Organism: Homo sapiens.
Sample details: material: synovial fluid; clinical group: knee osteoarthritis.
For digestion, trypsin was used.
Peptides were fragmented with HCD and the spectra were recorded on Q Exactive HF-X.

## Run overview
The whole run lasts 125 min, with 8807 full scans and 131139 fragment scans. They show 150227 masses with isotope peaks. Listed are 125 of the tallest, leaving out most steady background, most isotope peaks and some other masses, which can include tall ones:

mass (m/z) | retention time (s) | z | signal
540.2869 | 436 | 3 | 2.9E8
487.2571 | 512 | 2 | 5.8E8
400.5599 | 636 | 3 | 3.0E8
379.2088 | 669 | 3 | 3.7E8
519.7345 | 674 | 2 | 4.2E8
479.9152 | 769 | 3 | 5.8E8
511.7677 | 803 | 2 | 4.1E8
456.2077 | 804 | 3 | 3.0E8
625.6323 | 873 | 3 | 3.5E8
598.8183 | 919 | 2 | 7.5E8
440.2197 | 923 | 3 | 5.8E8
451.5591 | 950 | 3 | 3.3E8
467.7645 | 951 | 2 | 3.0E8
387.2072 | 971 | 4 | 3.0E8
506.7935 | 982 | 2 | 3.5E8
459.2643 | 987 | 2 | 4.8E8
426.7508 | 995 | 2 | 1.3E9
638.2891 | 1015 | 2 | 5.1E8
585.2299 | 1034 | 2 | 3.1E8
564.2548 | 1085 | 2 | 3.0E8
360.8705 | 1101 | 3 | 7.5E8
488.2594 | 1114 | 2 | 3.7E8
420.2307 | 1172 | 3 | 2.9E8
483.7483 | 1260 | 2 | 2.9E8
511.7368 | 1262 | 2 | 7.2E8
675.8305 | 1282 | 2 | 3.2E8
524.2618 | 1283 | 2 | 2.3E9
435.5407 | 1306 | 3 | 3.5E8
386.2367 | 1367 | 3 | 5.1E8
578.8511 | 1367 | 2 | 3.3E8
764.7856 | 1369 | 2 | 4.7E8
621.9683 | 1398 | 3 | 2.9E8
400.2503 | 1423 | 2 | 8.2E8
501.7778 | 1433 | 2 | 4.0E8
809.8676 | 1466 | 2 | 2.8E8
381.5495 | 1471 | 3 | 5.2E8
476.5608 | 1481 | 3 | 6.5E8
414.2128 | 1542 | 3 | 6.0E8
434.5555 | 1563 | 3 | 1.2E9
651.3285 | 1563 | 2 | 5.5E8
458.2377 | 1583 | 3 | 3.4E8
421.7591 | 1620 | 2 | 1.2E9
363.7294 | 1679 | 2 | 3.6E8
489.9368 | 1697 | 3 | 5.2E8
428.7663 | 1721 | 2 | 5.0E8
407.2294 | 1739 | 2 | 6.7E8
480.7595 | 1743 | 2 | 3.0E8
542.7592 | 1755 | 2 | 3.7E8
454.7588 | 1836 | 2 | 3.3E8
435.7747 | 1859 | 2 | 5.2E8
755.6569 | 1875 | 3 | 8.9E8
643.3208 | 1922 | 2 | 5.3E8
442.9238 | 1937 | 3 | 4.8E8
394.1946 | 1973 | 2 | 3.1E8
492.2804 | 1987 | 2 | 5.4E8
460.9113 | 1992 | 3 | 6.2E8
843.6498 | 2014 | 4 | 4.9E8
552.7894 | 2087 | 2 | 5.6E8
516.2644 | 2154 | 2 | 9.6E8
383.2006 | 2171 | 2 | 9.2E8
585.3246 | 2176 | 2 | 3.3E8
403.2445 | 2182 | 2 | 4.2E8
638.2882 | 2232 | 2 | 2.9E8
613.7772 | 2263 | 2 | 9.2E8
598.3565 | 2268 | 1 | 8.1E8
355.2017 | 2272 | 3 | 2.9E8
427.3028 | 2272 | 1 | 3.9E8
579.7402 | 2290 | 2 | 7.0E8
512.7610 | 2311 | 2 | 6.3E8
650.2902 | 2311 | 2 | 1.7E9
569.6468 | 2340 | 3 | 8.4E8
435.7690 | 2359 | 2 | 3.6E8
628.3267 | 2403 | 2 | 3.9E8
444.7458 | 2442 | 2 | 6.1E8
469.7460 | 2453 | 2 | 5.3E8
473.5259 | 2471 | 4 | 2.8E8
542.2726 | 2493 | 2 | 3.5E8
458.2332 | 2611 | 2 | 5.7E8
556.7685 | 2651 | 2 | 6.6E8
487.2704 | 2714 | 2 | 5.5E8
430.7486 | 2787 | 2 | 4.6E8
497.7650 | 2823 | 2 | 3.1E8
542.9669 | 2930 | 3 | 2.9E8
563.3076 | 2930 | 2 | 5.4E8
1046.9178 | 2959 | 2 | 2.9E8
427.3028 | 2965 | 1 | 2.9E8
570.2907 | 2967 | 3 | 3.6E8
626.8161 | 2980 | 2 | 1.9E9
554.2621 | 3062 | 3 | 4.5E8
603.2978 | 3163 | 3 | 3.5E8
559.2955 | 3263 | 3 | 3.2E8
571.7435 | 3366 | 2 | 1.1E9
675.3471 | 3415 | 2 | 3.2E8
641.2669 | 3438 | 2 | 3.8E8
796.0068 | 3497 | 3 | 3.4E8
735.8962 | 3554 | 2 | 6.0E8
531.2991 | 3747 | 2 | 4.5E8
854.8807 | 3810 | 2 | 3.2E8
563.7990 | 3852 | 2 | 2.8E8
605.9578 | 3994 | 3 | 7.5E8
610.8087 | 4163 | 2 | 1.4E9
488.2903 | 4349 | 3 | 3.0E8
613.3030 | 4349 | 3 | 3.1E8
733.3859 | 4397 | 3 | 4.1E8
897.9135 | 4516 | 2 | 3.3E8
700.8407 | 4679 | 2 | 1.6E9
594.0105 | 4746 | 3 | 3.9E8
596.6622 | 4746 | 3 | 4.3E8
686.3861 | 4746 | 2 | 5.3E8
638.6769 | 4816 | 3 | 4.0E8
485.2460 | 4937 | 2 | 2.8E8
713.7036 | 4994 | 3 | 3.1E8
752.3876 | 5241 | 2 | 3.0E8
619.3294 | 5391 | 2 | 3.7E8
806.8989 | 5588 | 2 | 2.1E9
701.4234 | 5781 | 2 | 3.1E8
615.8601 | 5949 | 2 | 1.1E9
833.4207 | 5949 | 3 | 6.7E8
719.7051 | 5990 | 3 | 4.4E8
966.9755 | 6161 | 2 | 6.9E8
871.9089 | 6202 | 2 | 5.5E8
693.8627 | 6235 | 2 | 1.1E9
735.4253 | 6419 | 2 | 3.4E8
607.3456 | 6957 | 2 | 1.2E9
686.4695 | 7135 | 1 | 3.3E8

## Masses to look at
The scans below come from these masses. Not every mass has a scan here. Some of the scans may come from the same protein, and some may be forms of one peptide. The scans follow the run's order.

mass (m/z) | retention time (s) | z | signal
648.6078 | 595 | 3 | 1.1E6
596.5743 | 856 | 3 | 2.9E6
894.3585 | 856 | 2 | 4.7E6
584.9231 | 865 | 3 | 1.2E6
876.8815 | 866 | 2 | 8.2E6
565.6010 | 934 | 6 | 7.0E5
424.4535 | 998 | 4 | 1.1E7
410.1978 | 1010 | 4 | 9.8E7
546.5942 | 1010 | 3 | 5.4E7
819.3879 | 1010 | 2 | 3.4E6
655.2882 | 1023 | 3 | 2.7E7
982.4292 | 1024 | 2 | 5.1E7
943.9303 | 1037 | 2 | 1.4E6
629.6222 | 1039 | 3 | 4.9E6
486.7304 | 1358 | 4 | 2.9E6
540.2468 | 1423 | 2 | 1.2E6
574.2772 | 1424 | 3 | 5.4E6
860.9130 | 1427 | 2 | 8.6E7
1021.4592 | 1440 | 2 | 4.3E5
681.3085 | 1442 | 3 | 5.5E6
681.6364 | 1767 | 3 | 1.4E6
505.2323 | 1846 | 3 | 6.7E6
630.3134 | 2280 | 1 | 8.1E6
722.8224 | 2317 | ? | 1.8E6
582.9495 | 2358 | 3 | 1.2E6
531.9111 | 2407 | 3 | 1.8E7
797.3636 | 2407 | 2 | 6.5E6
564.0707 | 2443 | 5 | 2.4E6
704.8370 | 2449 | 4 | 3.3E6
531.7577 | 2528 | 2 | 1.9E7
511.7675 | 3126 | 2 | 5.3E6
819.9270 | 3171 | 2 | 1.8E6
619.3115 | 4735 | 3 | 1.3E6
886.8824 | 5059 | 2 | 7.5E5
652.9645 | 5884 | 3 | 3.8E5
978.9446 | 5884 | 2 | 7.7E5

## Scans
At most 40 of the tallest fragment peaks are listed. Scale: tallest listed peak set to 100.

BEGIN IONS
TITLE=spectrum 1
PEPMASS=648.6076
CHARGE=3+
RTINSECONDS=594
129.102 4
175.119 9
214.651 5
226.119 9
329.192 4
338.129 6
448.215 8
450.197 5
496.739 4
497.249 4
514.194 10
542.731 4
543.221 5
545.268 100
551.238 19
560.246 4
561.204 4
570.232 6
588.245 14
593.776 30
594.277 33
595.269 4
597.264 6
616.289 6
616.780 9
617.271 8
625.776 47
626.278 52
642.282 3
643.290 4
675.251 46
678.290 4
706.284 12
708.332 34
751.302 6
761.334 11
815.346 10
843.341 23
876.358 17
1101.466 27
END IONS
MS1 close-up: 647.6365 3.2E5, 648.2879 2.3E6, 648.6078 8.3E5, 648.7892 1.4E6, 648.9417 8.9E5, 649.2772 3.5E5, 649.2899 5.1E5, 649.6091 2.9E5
Peptide: REC[+57.0215]DNPAPQN[+0.9840]GGASC[+57.0215]PGR
Assignment confidence: 90%
Annotation:
626.28 y13-H2O 2+
675.25 b5
1101.47 y11
843.34 b7
551.24 y11 2+
876.36 y9
761.33 y8
815.35 a7
175.12 y1
338.13 b5 2+
542.73 y11-NH3 2+
561.20 b4
329.19 y3

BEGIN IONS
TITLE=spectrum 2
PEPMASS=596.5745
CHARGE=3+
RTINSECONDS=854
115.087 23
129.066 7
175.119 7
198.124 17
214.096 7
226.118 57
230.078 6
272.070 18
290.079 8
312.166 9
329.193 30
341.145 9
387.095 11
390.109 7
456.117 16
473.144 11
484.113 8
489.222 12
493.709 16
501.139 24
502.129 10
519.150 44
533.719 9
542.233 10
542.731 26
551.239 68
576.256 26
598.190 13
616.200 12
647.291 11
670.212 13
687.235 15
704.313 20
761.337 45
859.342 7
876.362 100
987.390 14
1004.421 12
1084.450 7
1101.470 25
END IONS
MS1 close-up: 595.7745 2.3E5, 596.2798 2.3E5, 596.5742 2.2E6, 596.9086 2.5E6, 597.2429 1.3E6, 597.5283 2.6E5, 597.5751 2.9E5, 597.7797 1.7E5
Compared with scan 1, this peptide measures about 156.10 Da lighter. The peaks in common include scan 1's y1, y3, y8, y9, y11 and y11 2+. Shifted by that mass: scan 1's b5 to 519.15 (b4 here), b7 to 687.24 (b6 here).
Peptide: EC[+57.0215]DNPAPQN[+0.9840]GGASC[+57.0215]PGR
Assignment confidence: 99%
Annotation:
876.36 y9
551.24 y11 2+
226.12 PQ internal
761.34 y8
519.15 b4
329.19 y3
576.26 y5
542.73 y11-NH3 2+
1101.47 y11
501.14 b4-H2O
704.31 y7
272.07 b2-H2O
198.12 PQ-CO internal
493.71 y10-H2O 2+
687.24 b6
987.39 y10-NH3
598.19 b5-H2O
670.21 b6-NH3
489.22 y4
616.20 b5
1004.42 y10
647.29 y6
387.10 b3-H2O
502.13 b4-NH3
542.23 y11-H2O 2+
341.15 PQN[+0.9840] internal
312.17 y3-NH3
290.08 b2
859.34 y9-NH3
129.07 GA internal
390.11 C[+57.0215]DN internal
1084.45 y11-NH3
175.12 y1
230.08 DN internal

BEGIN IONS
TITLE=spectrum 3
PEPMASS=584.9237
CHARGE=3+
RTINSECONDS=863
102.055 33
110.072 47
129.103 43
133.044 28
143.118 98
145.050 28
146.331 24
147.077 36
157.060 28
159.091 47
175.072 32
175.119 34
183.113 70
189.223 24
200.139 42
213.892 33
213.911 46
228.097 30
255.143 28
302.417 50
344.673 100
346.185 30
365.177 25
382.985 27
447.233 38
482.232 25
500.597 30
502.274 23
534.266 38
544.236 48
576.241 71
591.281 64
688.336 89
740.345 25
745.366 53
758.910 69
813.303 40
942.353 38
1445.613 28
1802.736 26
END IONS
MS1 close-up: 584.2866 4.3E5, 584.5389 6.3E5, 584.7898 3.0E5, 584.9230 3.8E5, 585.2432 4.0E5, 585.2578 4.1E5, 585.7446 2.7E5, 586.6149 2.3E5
Peptide: SSAGSWNSGSSGPGSTGNR
Assignment confidence: 99%
Annotation:
344.67 y7 2+
688.34 y7
576.24 b6
591.28 y6
745.37 y8
159.09 imm(W)
534.27 y5
447.23 y4
147.08 a2
175.12 y1
175.07 b2
228.10 b3-H2O
346.19 y3
157.06 b2-H2O

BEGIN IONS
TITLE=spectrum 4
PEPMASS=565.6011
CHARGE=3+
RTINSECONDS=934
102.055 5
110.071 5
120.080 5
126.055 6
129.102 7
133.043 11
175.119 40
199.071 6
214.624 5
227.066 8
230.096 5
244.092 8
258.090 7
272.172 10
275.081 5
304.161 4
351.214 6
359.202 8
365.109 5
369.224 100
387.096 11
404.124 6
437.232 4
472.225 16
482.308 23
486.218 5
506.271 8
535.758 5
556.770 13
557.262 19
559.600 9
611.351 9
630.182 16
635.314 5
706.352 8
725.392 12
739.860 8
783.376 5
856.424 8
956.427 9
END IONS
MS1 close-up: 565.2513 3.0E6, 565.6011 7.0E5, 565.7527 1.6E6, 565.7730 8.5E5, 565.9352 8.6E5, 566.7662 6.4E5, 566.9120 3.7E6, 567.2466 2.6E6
Peptide: ESSSHH[+57.0215]PGIAEFPSR
Assignment confidence: 35%
Other possibilities: ESSSH[+57.0215]HPGIAEFPSR [35%]
Annotation for the leading candidate:
175.12 y1
559.60 parent-H2O 3+
359.20 y3
739.86 y13 2+
706.35 y6
506.27 y4
199.07 b2-H2O
635.31 y5
486.22 b9-H2O 2+
102.06 a1
120.08 imm(F)
783.38 y14 2+
110.07 imm(H)

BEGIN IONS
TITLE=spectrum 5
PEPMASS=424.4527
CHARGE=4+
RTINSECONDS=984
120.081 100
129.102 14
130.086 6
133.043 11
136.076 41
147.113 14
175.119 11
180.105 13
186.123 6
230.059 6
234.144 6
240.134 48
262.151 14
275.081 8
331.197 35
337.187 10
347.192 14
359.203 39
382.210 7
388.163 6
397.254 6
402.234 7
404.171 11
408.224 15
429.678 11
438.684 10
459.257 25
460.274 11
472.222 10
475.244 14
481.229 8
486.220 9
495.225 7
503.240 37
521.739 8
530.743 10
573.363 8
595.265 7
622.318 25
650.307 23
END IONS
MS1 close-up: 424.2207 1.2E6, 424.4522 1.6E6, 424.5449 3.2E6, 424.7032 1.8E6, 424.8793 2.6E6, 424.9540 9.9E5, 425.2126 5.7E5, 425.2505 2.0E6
Peptide: ESSSH[+57.0215]HPGIAEFPSR
Assignment confidence: 25%
Other possibilities: ESSSHH[+57.0215]PGIAEFPSR [25%]; [+57.0215]-ESSSHHPGIAEFPSR [20%]
Annotation for the leading candidate:
120.08 imm(F)
359.20 y3
262.15 y2
180.11 y3 2+
429.68 b8-H2O 2+
175.12 y1
530.74 b10 2+
438.68 b8 2+
486.22 b9-H2O 2+
521.74 b10-H2O 2+
495.23 b9 2+
595.27 b11 2+

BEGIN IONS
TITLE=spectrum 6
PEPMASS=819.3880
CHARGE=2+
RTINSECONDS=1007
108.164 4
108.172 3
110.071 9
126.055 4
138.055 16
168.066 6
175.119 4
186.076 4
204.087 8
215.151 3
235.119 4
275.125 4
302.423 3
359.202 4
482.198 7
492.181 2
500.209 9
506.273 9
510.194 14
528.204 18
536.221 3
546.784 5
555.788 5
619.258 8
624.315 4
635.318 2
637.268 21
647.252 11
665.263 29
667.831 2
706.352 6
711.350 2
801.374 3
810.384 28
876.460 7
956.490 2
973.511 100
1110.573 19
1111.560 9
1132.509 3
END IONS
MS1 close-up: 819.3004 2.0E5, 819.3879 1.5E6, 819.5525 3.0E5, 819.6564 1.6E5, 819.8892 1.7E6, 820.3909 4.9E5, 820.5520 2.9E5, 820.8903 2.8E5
Peptide: ESSSHHPGIAEFPSR
Assignment confidence: 99%
Annotation:
973.51 y9
665.26 b6
810.38 parent-H2O 2+
637.27 a6
1110.57 y10
528.20 b5
510.19 b5-H2O
647.25 b6-H2O
500.21 a5
506.27 y4
110.07 imm(H)
876.46 y8
706.35 y6
546.78 y10-H2O 2+
555.79 y10 2+
359.20 y3
275.13 HH internal
175.12 y1
624.32 y11 2+
235.12 HP internal
1132.51 b11
711.35 y13 2+
635.32 y5
956.49 y9-NH3
667.83 y12 2+

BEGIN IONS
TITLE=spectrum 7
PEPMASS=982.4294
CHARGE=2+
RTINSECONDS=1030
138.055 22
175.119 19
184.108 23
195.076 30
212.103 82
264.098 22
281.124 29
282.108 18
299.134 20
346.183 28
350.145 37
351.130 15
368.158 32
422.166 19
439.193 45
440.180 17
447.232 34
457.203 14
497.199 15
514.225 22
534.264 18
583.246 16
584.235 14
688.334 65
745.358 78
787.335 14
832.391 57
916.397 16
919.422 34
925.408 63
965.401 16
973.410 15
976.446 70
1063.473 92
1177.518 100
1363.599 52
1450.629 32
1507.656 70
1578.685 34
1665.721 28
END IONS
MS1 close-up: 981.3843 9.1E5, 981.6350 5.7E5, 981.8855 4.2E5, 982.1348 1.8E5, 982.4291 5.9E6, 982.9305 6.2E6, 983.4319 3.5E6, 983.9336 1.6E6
Against scan 3, this peptide measures about 211.09 Da heavier. Shared peaks include that scan's y1, y3, y4, y5, y7 and y8. Shifted by that mass: scan 3's b6 to 787.34 (b8 here).
Peptide: NPSSAGSWNSGSSGPGSTGNR
Assignment confidence: 99%
Annotation:
1177.52 y13
1063.47 y12
212.10 b2
745.36 y8
976.45 y11
1507.66 y16
688.33 y7
925.41 y20 2+
832.39 y9
1363.60 y14
439.19 b5-H2O
447.23 y4
919.42 y10
1578.69 y17
368.16 b4-H2O
1450.63 y15
195.08 b2-NH3
281.12 b3-H2O
1665.72 y18
346.18 y3
184.11 a2
514.23 b6
299.13 b3
175.12 y1
282.11 b3-NH3
534.26 y5
440.18 b5-NH3
916.40 y20-H2O 2+
583.25 b7-H2O
497.20 b6-NH3
787.34 b8
457.20 b5
584.24 b7-NH3

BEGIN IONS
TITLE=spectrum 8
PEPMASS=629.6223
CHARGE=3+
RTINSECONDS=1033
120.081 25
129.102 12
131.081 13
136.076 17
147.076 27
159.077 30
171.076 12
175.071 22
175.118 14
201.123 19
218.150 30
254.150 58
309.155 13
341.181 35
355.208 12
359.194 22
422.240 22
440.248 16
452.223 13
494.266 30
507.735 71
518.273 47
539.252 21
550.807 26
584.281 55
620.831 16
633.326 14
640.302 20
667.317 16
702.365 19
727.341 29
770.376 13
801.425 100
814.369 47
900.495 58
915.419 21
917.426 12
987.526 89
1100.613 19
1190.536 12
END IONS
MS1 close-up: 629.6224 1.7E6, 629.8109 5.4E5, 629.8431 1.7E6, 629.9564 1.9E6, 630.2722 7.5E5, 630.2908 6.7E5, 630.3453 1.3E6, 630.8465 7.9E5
Peptide: SSSYSK[+57.0215]QFTSSTSYNR
Assignment confidence: 65%
Annotation:
814.37 y7
727.34 y6
147.08 a2
120.08 imm(F)
175.07 b2
915.42 y8
539.25 y4
640.30 y5
136.08 imm(Y)
175.12 y1
452.22 y3
1190.54 y10

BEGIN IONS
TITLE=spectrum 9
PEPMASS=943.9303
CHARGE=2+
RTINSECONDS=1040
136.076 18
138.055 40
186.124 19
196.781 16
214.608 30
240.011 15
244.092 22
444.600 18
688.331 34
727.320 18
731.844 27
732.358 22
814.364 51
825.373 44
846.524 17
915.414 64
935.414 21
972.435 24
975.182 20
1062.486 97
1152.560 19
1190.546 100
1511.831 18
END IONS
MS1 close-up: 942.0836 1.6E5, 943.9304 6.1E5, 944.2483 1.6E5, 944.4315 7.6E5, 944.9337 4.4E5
Peptide: SSSYSK[+57.0215]QFTSSTSYNR
Assignment confidence: 40%
Annotation:
1190.55 y10
1062.49 y9
915.41 y8
814.36 y7
825.37 b7
688.33 y11 2+
731.84 y12 2+
972.44 b8
244.09 b3-H2O
935.41 parent-NH3 2+
136.08 imm(Y)

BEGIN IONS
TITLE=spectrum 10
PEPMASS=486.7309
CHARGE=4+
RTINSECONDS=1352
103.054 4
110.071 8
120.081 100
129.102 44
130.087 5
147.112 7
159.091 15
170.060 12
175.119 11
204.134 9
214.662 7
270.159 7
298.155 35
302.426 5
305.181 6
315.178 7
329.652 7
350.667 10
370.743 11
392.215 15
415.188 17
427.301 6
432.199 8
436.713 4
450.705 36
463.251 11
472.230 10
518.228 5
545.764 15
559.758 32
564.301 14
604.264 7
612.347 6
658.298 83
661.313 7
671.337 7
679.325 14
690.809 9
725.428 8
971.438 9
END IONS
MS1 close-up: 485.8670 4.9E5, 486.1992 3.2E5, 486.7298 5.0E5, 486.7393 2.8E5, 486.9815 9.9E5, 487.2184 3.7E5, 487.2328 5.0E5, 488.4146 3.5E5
Peptide: H[+57.0215]RHPDEAAFFDTASTGK
Assignment confidence: 30%
Other possibilities: HRH[+57.0215]PDEAAFFDTASTGK [30%]; [+57.0215]-HRHPDEAAFFDTASTGK [5%]
Annotation for the leading candidate:
120.08 imm(F)
129.10 y1-H2O
450.71 b7 2+
559.76 b9 2+
415.19 b6 2+
392.22 y4
564.30 y6
679.33 y7
463.25 y5
350.67 b5 2+
204.13 y2
690.81 b11 2+
971.44 b8
110.07 imm(H)
661.31 y7-H2O
147.11 y1
305.18 y3
518.23 b13 3+
130.09 y1-NH3

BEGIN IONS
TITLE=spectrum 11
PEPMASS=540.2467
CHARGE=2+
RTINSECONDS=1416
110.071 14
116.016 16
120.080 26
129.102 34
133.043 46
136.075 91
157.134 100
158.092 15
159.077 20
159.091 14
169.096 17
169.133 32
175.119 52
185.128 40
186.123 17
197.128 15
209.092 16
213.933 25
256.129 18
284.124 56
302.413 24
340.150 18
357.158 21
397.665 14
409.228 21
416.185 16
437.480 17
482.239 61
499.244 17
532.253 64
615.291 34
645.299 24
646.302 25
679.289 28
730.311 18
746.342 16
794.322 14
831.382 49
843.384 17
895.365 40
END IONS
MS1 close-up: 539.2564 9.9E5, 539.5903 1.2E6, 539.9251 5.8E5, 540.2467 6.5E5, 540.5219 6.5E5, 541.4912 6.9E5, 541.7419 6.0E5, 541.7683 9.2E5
Peptide: ALTDM[+15.9949]PQ[+0.9840]MR
Assignment confidence: 95%
Annotation:
157.13 a2
532.25 y4
175.12 y1
895.37 y7
185.13 b2
615.29 y5-CH4SO
679.29 y5
645.30 b6
340.15 y5 2+
158.09 y1-NH3
397.67 y6 2+
794.32 y6

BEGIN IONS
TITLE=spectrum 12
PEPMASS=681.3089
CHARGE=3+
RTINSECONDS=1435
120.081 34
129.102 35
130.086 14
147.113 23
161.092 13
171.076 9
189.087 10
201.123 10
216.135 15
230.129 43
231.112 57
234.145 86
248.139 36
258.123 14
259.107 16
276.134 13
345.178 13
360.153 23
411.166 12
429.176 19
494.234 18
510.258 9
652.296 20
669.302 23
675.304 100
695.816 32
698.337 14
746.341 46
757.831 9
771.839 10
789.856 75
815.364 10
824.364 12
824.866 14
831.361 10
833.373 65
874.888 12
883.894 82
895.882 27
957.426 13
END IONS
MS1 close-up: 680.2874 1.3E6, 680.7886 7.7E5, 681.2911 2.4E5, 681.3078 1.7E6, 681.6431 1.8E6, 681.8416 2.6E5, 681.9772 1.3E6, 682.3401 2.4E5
Peptide: QFTSSTSYNRGDSTFESK
Assignment confidence: 99%
Annotation:
675.30 parent-H2O 3+
234.15 y2
883.89 y16 2+
789.86 y14 2+
833.37 y15 2+
746.34 y13 2+
248.14 a2
129.10 y1-H2O
120.08 imm(F)
695.82 y12 2+
895.88 b16-H2O 2+
147.11 y1
360.15 b3-NH3
652.30 b6
259.11 b2-NH3
216.14 y2-H2O
824.87 y15-NH3 2+
698.34 y6
130.09 y1-NH3
258.12 b2-H2O
276.13 b2
345.18 y3-H2O
957.43 y17 2+
161.09 TS-CO internal
874.89 y16-H2O 2+
824.36 y15-H2O 2+
831.36 b15-H2O 2+
189.09 TS internal
171.08 TS-H2O internal
757.83 b14-H2O 2+
510.26 y4

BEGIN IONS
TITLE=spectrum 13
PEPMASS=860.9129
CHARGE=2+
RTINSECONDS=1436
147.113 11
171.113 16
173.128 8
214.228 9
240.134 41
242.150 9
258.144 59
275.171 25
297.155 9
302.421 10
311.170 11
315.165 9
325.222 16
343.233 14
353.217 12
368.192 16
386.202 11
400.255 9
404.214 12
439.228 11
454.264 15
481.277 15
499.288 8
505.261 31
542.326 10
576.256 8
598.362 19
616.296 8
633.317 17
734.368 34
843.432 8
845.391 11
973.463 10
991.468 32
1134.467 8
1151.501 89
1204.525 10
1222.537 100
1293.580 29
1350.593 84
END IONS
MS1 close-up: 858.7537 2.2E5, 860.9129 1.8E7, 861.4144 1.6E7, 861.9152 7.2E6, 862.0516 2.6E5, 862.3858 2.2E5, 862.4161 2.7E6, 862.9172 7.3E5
Peptide: LGSLGAAC[+57.0215]EQTQTEGAK
Assignment confidence: 99%
Annotation:
1222.54 y11
1151.50 y10
1350.59 y13
258.14 b3
240.13 b3-H2O
734.37 y7
991.47 y9
505.26 y5
1293.58 y12
275.17 y3
633.32 y6
171.11 b2
481.28 b6-H2O
404.21 y4
353.22 b4-H2O
147.11 y1
386.20 y4-H2O
1204.53 y11-H2O
973.46 y9-H2O
242.15 LGA internal
315.17 GSLG internal
576.26 y10 2+
1134.47 y10-NH3
499.29 b6
616.30 y6-NH3

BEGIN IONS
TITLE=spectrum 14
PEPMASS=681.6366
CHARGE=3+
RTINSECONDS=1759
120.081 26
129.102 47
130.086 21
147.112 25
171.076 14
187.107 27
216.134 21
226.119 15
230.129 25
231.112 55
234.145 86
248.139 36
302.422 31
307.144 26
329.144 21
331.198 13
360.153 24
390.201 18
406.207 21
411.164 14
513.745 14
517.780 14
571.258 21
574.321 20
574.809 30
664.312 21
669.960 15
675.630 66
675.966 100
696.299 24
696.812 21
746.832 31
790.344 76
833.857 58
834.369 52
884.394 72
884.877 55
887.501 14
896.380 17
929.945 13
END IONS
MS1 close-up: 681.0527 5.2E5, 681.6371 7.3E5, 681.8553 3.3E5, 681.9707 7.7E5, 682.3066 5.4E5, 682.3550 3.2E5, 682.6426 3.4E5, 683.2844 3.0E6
Relative to scan 12, this peptide measures about 0.98 Da heavier. Shared peaks include scan 12's y1 and y2. Shifted by that mass, divided by the ion's charge: that scan's y12 2+ to 696.30, y13 2+ to 746.83, y14 2+ to 790.34, y15 2+ to 833.86, y16 2+ to 884.39.
Peptide: QFTSSTSYN[+0.9840]RGDSTFESK
Assignment confidence: 95%
Annotation:
675.97 parent-NH3 3+
234.15 y2
790.34 y14 2+
884.39 y16 2+
675.63 parent-H2O 3+
833.86 y15 2+
129.10 y1-H2O
248.14 a2
746.83 y13 2+
120.08 imm(F)
147.11 y1
696.30 y12 2+
360.15 b3-NH3
216.13 y2-H2O
571.26 y10 2+
130.09 y1-NH3
896.38 b16-H2O 2+
513.75 y9 2+

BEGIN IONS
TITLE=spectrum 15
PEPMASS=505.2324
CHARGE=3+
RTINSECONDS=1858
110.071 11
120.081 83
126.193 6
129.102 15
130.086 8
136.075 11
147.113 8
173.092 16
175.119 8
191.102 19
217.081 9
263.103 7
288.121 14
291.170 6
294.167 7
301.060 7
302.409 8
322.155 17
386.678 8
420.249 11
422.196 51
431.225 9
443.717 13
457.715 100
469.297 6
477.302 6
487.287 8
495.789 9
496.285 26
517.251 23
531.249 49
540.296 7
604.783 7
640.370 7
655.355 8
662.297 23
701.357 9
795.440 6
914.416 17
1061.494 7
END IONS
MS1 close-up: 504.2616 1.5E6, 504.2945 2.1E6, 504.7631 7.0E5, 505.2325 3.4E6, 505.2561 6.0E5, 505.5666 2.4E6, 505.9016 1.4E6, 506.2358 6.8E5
Peptide: HRHPDEAAFFDTA
Assignment confidence: 99%
Annotation:
457.72 b8 2+
120.08 imm(F)
422.20 b7 2+
531.25 b9 2+
662.30 b11 2+
191.10 y2
322.16 b5 2+
914.42 b8
173.09 y2-H2O
288.12 y3-H2O
110.07 imm(H)
217.08 DT internal
431.23 b3
386.68 b6 2+
604.78 b10 2+
294.17 b2
1061.49 b9
263.10 FD internal

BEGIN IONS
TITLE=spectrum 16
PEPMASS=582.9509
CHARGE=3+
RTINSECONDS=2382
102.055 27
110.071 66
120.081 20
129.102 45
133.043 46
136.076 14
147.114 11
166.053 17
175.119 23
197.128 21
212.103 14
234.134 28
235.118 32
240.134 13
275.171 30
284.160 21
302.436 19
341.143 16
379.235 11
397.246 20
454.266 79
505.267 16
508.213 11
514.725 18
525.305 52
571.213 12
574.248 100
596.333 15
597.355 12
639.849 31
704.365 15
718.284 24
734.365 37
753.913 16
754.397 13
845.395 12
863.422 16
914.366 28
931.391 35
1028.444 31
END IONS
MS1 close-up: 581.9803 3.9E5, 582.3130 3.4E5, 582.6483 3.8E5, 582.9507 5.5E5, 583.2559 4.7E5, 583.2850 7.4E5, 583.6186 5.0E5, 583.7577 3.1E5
Compared with scan 13, the neutral mass is about 26.02 Da heavier. Shared peaks include that scan's y1, y3, y5 and y7. Moved by the same mass: scan 13's b2 to 197.13, b3 to 284.16, b6 to 525.31.
Peptide: [+26.0157]-LGSLGAAC[+57.0215]EQTQTEGAK
Assignment confidence: 90%
Annotation:
454.27 b5
525.31 b6
133.04 imm(C(cam))
129.10 y1-H2O
734.37 y7
275.17 y3
102.06 imm(E)
284.16 b3
197.13 b2
397.25 b4
505.27 y5
596.33 b7
845.40 y8-NH3
147.11 y1
379.24 b4-H2O

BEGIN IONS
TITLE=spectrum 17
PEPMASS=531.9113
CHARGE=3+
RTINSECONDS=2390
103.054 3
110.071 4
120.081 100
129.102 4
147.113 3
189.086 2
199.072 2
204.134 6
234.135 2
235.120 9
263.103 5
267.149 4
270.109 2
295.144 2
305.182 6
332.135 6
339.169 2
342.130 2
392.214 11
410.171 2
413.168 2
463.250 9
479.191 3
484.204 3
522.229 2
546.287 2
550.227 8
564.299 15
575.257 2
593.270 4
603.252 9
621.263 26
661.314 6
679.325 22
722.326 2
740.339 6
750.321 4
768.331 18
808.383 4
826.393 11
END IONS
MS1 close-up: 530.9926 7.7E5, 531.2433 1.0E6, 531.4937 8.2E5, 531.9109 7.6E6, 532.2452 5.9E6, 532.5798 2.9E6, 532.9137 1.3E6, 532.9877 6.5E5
Peptide: HPDEAAFFDTASTGK
Assignment confidence: 99%
Annotation:
120.08 imm(F)
621.26 b6
679.33 y7
768.33 b7
564.30 y6
392.21 y4
826.39 y8
603.25 b6-H2O
463.25 y5
235.12 b2
550.23 b5
661.31 y7-H2O
305.18 y3
204.13 y2
740.34 a7
332.14 b3-H2O
263.10 FD internal
267.15 FF-CO internal
593.27 a6
750.32 b7-H2O
129.10 y1-H2O
110.07 imm(H)
808.38 y8-H2O
479.19 b4
484.20 PDEAA internal
147.11 y1
413.17 PDEA internal
342.13 PDE internal
295.14 FF internal
546.29 y6-H2O
410.17 FFD internal
189.09 ST internal
522.23 a5

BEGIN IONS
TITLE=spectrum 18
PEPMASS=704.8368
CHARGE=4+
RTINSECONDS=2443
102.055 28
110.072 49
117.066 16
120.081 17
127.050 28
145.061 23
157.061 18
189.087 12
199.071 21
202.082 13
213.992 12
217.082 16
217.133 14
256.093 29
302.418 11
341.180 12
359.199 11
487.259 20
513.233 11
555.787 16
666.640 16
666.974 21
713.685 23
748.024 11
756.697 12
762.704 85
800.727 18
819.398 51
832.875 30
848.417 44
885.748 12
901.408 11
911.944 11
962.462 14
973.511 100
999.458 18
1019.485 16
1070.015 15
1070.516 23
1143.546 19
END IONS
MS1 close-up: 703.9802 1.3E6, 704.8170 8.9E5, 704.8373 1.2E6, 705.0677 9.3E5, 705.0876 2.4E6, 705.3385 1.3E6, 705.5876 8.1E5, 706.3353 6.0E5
Peptide: GSESGIFTNTK[+57.0215]ESSSHHPGIAEFPSR
Assignment confidence: 30%
Other possibilities: GSESGIFTNTKESSSH[+57.0215]HPGIAEFPSR [5%]
Annotation for the leading candidate:
973.51 y9
762.70 y20 3+
819.40 y15 2+
110.07 imm(H)
848.42 y23 3+
256.09 b3-H2O
127.05 b2-H2O
102.06 imm(E)
1070.52 y19 2+ isotope
713.69 y19 3+
145.06 b2
666.97 b19 3+ isotope
199.07 SE-H2O internal
487.26 y9 2+
1143.55 y20 2+
999.46 b19 2+
120.08 imm(F)
217.08 SE internal
117.07 a2
555.79 y10 2+
1019.49 y18 2+
666.64 b19 3+
1070.02 y19 2+
962.46 y17 2+
189.09 SE-CO internal
911.94 y16 2+
513.23 b6-H2O
359.20 y3

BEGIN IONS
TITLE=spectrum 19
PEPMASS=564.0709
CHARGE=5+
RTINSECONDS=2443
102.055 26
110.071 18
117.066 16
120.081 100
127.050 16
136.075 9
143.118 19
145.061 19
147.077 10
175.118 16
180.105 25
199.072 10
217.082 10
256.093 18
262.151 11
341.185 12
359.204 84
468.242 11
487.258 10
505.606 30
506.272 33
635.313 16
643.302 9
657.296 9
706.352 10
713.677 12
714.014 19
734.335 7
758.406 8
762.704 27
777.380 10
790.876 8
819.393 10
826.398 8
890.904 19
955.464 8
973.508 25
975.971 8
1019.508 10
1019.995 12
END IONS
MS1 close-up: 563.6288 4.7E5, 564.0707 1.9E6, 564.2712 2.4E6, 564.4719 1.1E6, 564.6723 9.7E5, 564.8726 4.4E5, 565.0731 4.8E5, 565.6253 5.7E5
Peptide: GSESGIFTNTK[+57.0215]ESSSHHPGIAEFPSR
Assignment confidence: 25%
Annotation:
120.08 imm(F)
359.20 y3
506.27 y4
762.70 y20 3+
102.06 imm(E)
180.11 y3 2+
973.51 y9
145.06 b2
714.01 y19 3+ isotope
256.09 b3-H2O
110.07 imm(H)
127.05 b2-H2O
117.07 a2
175.12 y1
635.31 y5
713.68 y19 3+
262.15 y2
468.24 PGIAE internal
706.35 y6
487.26 y9 2+
199.07 SE-H2O internal
819.39 y15 2+
217.08 SE internal

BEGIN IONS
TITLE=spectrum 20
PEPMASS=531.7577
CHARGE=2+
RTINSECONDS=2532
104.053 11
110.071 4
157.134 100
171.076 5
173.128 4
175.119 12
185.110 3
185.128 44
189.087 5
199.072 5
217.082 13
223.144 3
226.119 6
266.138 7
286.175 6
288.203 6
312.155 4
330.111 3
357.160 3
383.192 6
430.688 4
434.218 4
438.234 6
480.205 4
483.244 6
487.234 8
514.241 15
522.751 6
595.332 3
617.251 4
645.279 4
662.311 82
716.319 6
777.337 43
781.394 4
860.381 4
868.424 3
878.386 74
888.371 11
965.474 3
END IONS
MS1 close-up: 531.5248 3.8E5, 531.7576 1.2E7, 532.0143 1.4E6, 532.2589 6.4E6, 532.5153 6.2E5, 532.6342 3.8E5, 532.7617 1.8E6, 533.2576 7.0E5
Against scan 11, the neutral mass is about 16.98 Da lighter. The peaks in common include scan 11's b2 and y1. Shifted by that mass: that scan's y5 to 662.31, y6 to 777.34, y7 to 878.39.
Peptide: ALTDMPQMR
Assignment confidence: 99%
Annotation:
157.13 a2
662.31 y5
878.39 y7
185.13 b2
777.34 y6
217.08 TD internal
175.12 y1
104.05 imm(M)
487.23 y8-H2O 2+
266.14 y4 2+
226.12 PQ internal
522.75 parent-H2O 2+
286.18 b3
383.19 b4-H2O
189.09 TD-CO internal
199.07 TD-H2O internal
434.22 y3
430.69 y7-H2O 2+
860.38 y7-H2O
645.28 y5-NH3
357.16 MPQ internal

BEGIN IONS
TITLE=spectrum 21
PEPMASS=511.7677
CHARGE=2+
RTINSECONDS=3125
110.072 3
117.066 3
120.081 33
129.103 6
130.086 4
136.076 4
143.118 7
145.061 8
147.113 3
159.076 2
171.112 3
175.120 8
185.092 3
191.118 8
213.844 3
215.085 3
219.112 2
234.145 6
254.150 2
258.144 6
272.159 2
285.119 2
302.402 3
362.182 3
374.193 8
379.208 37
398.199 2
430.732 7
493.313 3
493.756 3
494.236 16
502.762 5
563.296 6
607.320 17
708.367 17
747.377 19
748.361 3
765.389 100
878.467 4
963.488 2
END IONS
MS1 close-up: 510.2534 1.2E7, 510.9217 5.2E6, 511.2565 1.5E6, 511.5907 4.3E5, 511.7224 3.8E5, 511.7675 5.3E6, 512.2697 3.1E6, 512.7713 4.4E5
Peptide: SGIGTLDGFR
Assignment confidence: 99%
Annotation:
765.39 y7
379.21 y3
120.08 imm(F)
747.38 y7-H2O
708.37 y6
607.32 y5
494.24 y4
374.19 y7-H2O 2+
175.12 y1
145.06 b2
143.12 GI-CO internal
430.73 y8-H2O 2+
258.14 b3
502.76 parent-H2O 2+
878.47 y8
748.36 y7-NH3
171.11 GI internal
117.07 a2
362.18 y3-NH3
254.15 IGT-H2O internal
272.16 IGT internal
398.20 b5-H2O
159.08 GT internal

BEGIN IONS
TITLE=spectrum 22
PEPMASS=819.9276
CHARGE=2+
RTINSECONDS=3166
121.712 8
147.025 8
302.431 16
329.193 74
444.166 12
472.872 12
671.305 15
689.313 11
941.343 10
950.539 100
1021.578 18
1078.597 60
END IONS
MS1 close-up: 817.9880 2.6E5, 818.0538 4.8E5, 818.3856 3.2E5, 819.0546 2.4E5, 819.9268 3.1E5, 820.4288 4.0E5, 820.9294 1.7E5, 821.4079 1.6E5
Peptide: SSETGVGAPISGPGIPGR
Assignment confidence: 60%
Annotation:
950.54 y10
329.19 y3
1078.60 y12
1021.58 y11
671.31 b8-H2O
689.31 b8

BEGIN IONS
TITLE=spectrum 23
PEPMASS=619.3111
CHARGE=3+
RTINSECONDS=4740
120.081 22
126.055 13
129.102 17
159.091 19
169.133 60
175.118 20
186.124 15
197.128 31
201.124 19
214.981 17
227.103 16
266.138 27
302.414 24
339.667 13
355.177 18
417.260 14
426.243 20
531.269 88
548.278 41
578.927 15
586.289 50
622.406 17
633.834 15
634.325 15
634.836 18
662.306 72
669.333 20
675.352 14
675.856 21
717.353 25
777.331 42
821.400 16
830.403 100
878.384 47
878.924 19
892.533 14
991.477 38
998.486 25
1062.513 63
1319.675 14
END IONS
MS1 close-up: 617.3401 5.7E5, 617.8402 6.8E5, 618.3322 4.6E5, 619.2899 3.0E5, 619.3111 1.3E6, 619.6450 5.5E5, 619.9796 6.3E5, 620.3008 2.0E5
Against scan 20, the neutral mass is about 793.41 Da heavier. Recurring here: that scan's y1, y4 2+, y5, y6 and y7.
Peptide: VPPEWK[+57.0215]ALTDMPQMR
Assignment confidence: 75%
Annotation:
830.40 y13 2+
531.27 y4
662.31 y5
1062.51 y9
169.13 a2
586.29 y14 3+
878.38 y7
777.33 y6
991.48 y8
197.13 b2
266.14 y4 2+
717.35 y11 2+
669.33 PEWK[+57.0215]A internal
175.12 y1
159.09 imm(W)
878.92 y14 2+
227.10 PE internal
821.40 y13-H2O 2+

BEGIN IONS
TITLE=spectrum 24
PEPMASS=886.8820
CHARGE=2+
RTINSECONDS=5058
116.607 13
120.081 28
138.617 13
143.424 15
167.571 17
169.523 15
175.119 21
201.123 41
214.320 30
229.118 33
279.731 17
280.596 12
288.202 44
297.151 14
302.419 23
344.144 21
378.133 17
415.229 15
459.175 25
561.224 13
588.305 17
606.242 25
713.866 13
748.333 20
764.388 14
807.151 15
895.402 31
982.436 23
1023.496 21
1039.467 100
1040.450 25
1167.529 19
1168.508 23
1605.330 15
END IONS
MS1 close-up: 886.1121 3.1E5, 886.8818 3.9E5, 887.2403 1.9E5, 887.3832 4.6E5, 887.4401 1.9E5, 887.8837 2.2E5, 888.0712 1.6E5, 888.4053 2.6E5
Peptide: DLDDFQGSFC[+57.0215]GQDLR
Assignment confidence: 99%
Annotation:
1039.47 y9
288.20 y2
201.12 a2
229.12 b2
895.40 y7
120.08 imm(F)
606.24 b5
459.18 b4
982.44 y8
344.14 b3
175.12 y1
748.33 y6
1167.53 y10
588.31 y5

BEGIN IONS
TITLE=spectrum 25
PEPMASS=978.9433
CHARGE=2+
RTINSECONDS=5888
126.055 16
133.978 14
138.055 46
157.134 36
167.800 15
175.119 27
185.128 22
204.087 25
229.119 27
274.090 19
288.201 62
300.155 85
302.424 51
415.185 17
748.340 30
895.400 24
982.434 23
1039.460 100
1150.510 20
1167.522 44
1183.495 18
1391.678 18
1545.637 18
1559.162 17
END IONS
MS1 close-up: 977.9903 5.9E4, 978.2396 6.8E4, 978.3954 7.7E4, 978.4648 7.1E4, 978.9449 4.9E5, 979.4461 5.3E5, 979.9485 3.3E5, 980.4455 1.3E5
Relative to scan 24, this peptide measures about 184.12 Da heavier. The peaks in common include scan 24's y1, y2, y6, y7, y8, y9 and y10.
Peptide: ALDLDDFQGSFC[+57.0215]GQDLR
Assignment confidence: 99%
Annotation:
1039.46 y9
300.16 b3
288.20 y2
1167.52 y10
157.13 a2
748.34 y6
229.12 LD internal
175.12 y1
895.40 y7
982.43 y8
185.13 b2

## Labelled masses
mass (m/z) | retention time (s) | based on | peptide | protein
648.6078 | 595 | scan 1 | REC[+57.0215]DNPAPQN[+0.9840]GGASC[+57.0215]PGR | C8A
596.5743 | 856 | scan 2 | EC[+57.0215]DNPAPQN[+0.9840]GGASC[+57.0215]PGR | C8A
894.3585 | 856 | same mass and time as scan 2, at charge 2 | EC[+57.0215]DNPAPQN[+0.9840]GGASC[+57.0215]PGR | C8A
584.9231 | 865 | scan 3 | SSAGSWNSGSSGPGSTGNR | FGA
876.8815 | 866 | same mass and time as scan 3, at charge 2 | SSAGSWNSGSSGPGSTGNR | FGA
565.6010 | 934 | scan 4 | ESSSHH[+57.0215]PGIAEFPSR (only a guess) | FGA, if the peptide is right
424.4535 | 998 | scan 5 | ESSSH[+57.0215]HPGIAEFPSR (only a guess) | FGA, if the peptide is right
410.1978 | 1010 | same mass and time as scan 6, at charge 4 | ESSSHHPGIAEFPSR | FGA
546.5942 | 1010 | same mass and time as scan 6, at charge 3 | ESSSHHPGIAEFPSR | FGA
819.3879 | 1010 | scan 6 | ESSSHHPGIAEFPSR | FGA
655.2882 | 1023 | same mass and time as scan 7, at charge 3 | NPSSAGSWNSGSSGPGSTGNR | FGA
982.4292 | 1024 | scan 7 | NPSSAGSWNSGSSGPGSTGNR | FGA
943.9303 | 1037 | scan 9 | SSSYSK[+57.0215]QFTSSTSYNR (only a guess) | FGA, if the peptide is right
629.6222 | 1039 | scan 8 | SSSYSK[+57.0215]QFTSSTSYNR (uncertain) | FGA, if the peptide is right
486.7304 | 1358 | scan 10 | H[+57.0215]RHPDEAAFFDTASTGK (only a guess) | FGA, if the peptide is right
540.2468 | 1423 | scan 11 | ALTDM[+15.9949]PQ[+0.9840]MR | FGA
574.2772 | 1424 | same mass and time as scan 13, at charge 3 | LGSLGAAC[+57.0215]EQTQTEGAK | C8A
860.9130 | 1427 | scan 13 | LGSLGAAC[+57.0215]EQTQTEGAK | C8A
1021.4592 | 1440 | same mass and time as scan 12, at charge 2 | QFTSSTSYNRGDSTFESK | FGA
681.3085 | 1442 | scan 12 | QFTSSTSYNRGDSTFESK | FGA
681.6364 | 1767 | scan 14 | QFTSSTSYN[+0.9840]RGDSTFESK | FGA
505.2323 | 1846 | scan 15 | HRHPDEAAFFDTA | FGA
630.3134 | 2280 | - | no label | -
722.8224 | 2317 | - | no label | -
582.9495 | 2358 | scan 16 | [+26.0157]-LGSLGAAC[+57.0215]EQTQTEGAK | C8A
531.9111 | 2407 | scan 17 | HPDEAAFFDTASTGK | FGA
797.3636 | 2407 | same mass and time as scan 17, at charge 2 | HPDEAAFFDTASTGK | FGA
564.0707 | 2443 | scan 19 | GSESGIFTNTK[+57.0215]ESSSHHPGIAEFPSR (only a guess) | FGA, if the peptide is right
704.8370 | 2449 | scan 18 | GSESGIFTNTK[+57.0215]ESSSHHPGIAEFPSR (only a guess) | FGA, if the peptide is right
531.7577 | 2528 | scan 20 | ALTDMPQMR | FGA
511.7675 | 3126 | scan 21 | SGIGTLDGFR | FGA
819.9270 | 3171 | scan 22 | SSETGVGAPISGPGIPGR (uncertain) | CHI3L1, if the peptide is right
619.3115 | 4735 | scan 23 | VPPEWK[+57.0215]ALTDMPQMR (uncertain) | FGA, if the peptide is right
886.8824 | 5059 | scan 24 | DLDDFQGSFC[+57.0215]GQDLR | CHI3L1
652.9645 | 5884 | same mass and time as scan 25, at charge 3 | ALDLDDFQGSFC[+57.0215]GQDLR | CHI3L1
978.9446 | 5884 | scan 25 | ALDLDDFQGSFC[+57.0215]GQDLR | CHI3L1

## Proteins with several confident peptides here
- Scans 1, 2, 13 and 16: 3 peptides of Complement component C8 alpha chain (C8A, P07357). These scans cover residues 521-537 and 560-577 of its 584 residues.
- Scans 3, 6, 7, 11, 12, 14, 15, 17, 20 and 21: 8 peptides of Fibrinogen alpha chain (FGA, P02671). These scans cover residues 250-258, 288-308, 501-527, 559-573 and 582-599 of its 866 residues. Scans 4, 5, 8, 9, 10, 18, 19 and 23 may belong here too.
- Scans 24 and 25: 2 peptides of Chitinase-3-like protein 1 (CHI3L1, P36222). These scans cover residues 353-369 of its 383 residues. Scan 22 may belong here too.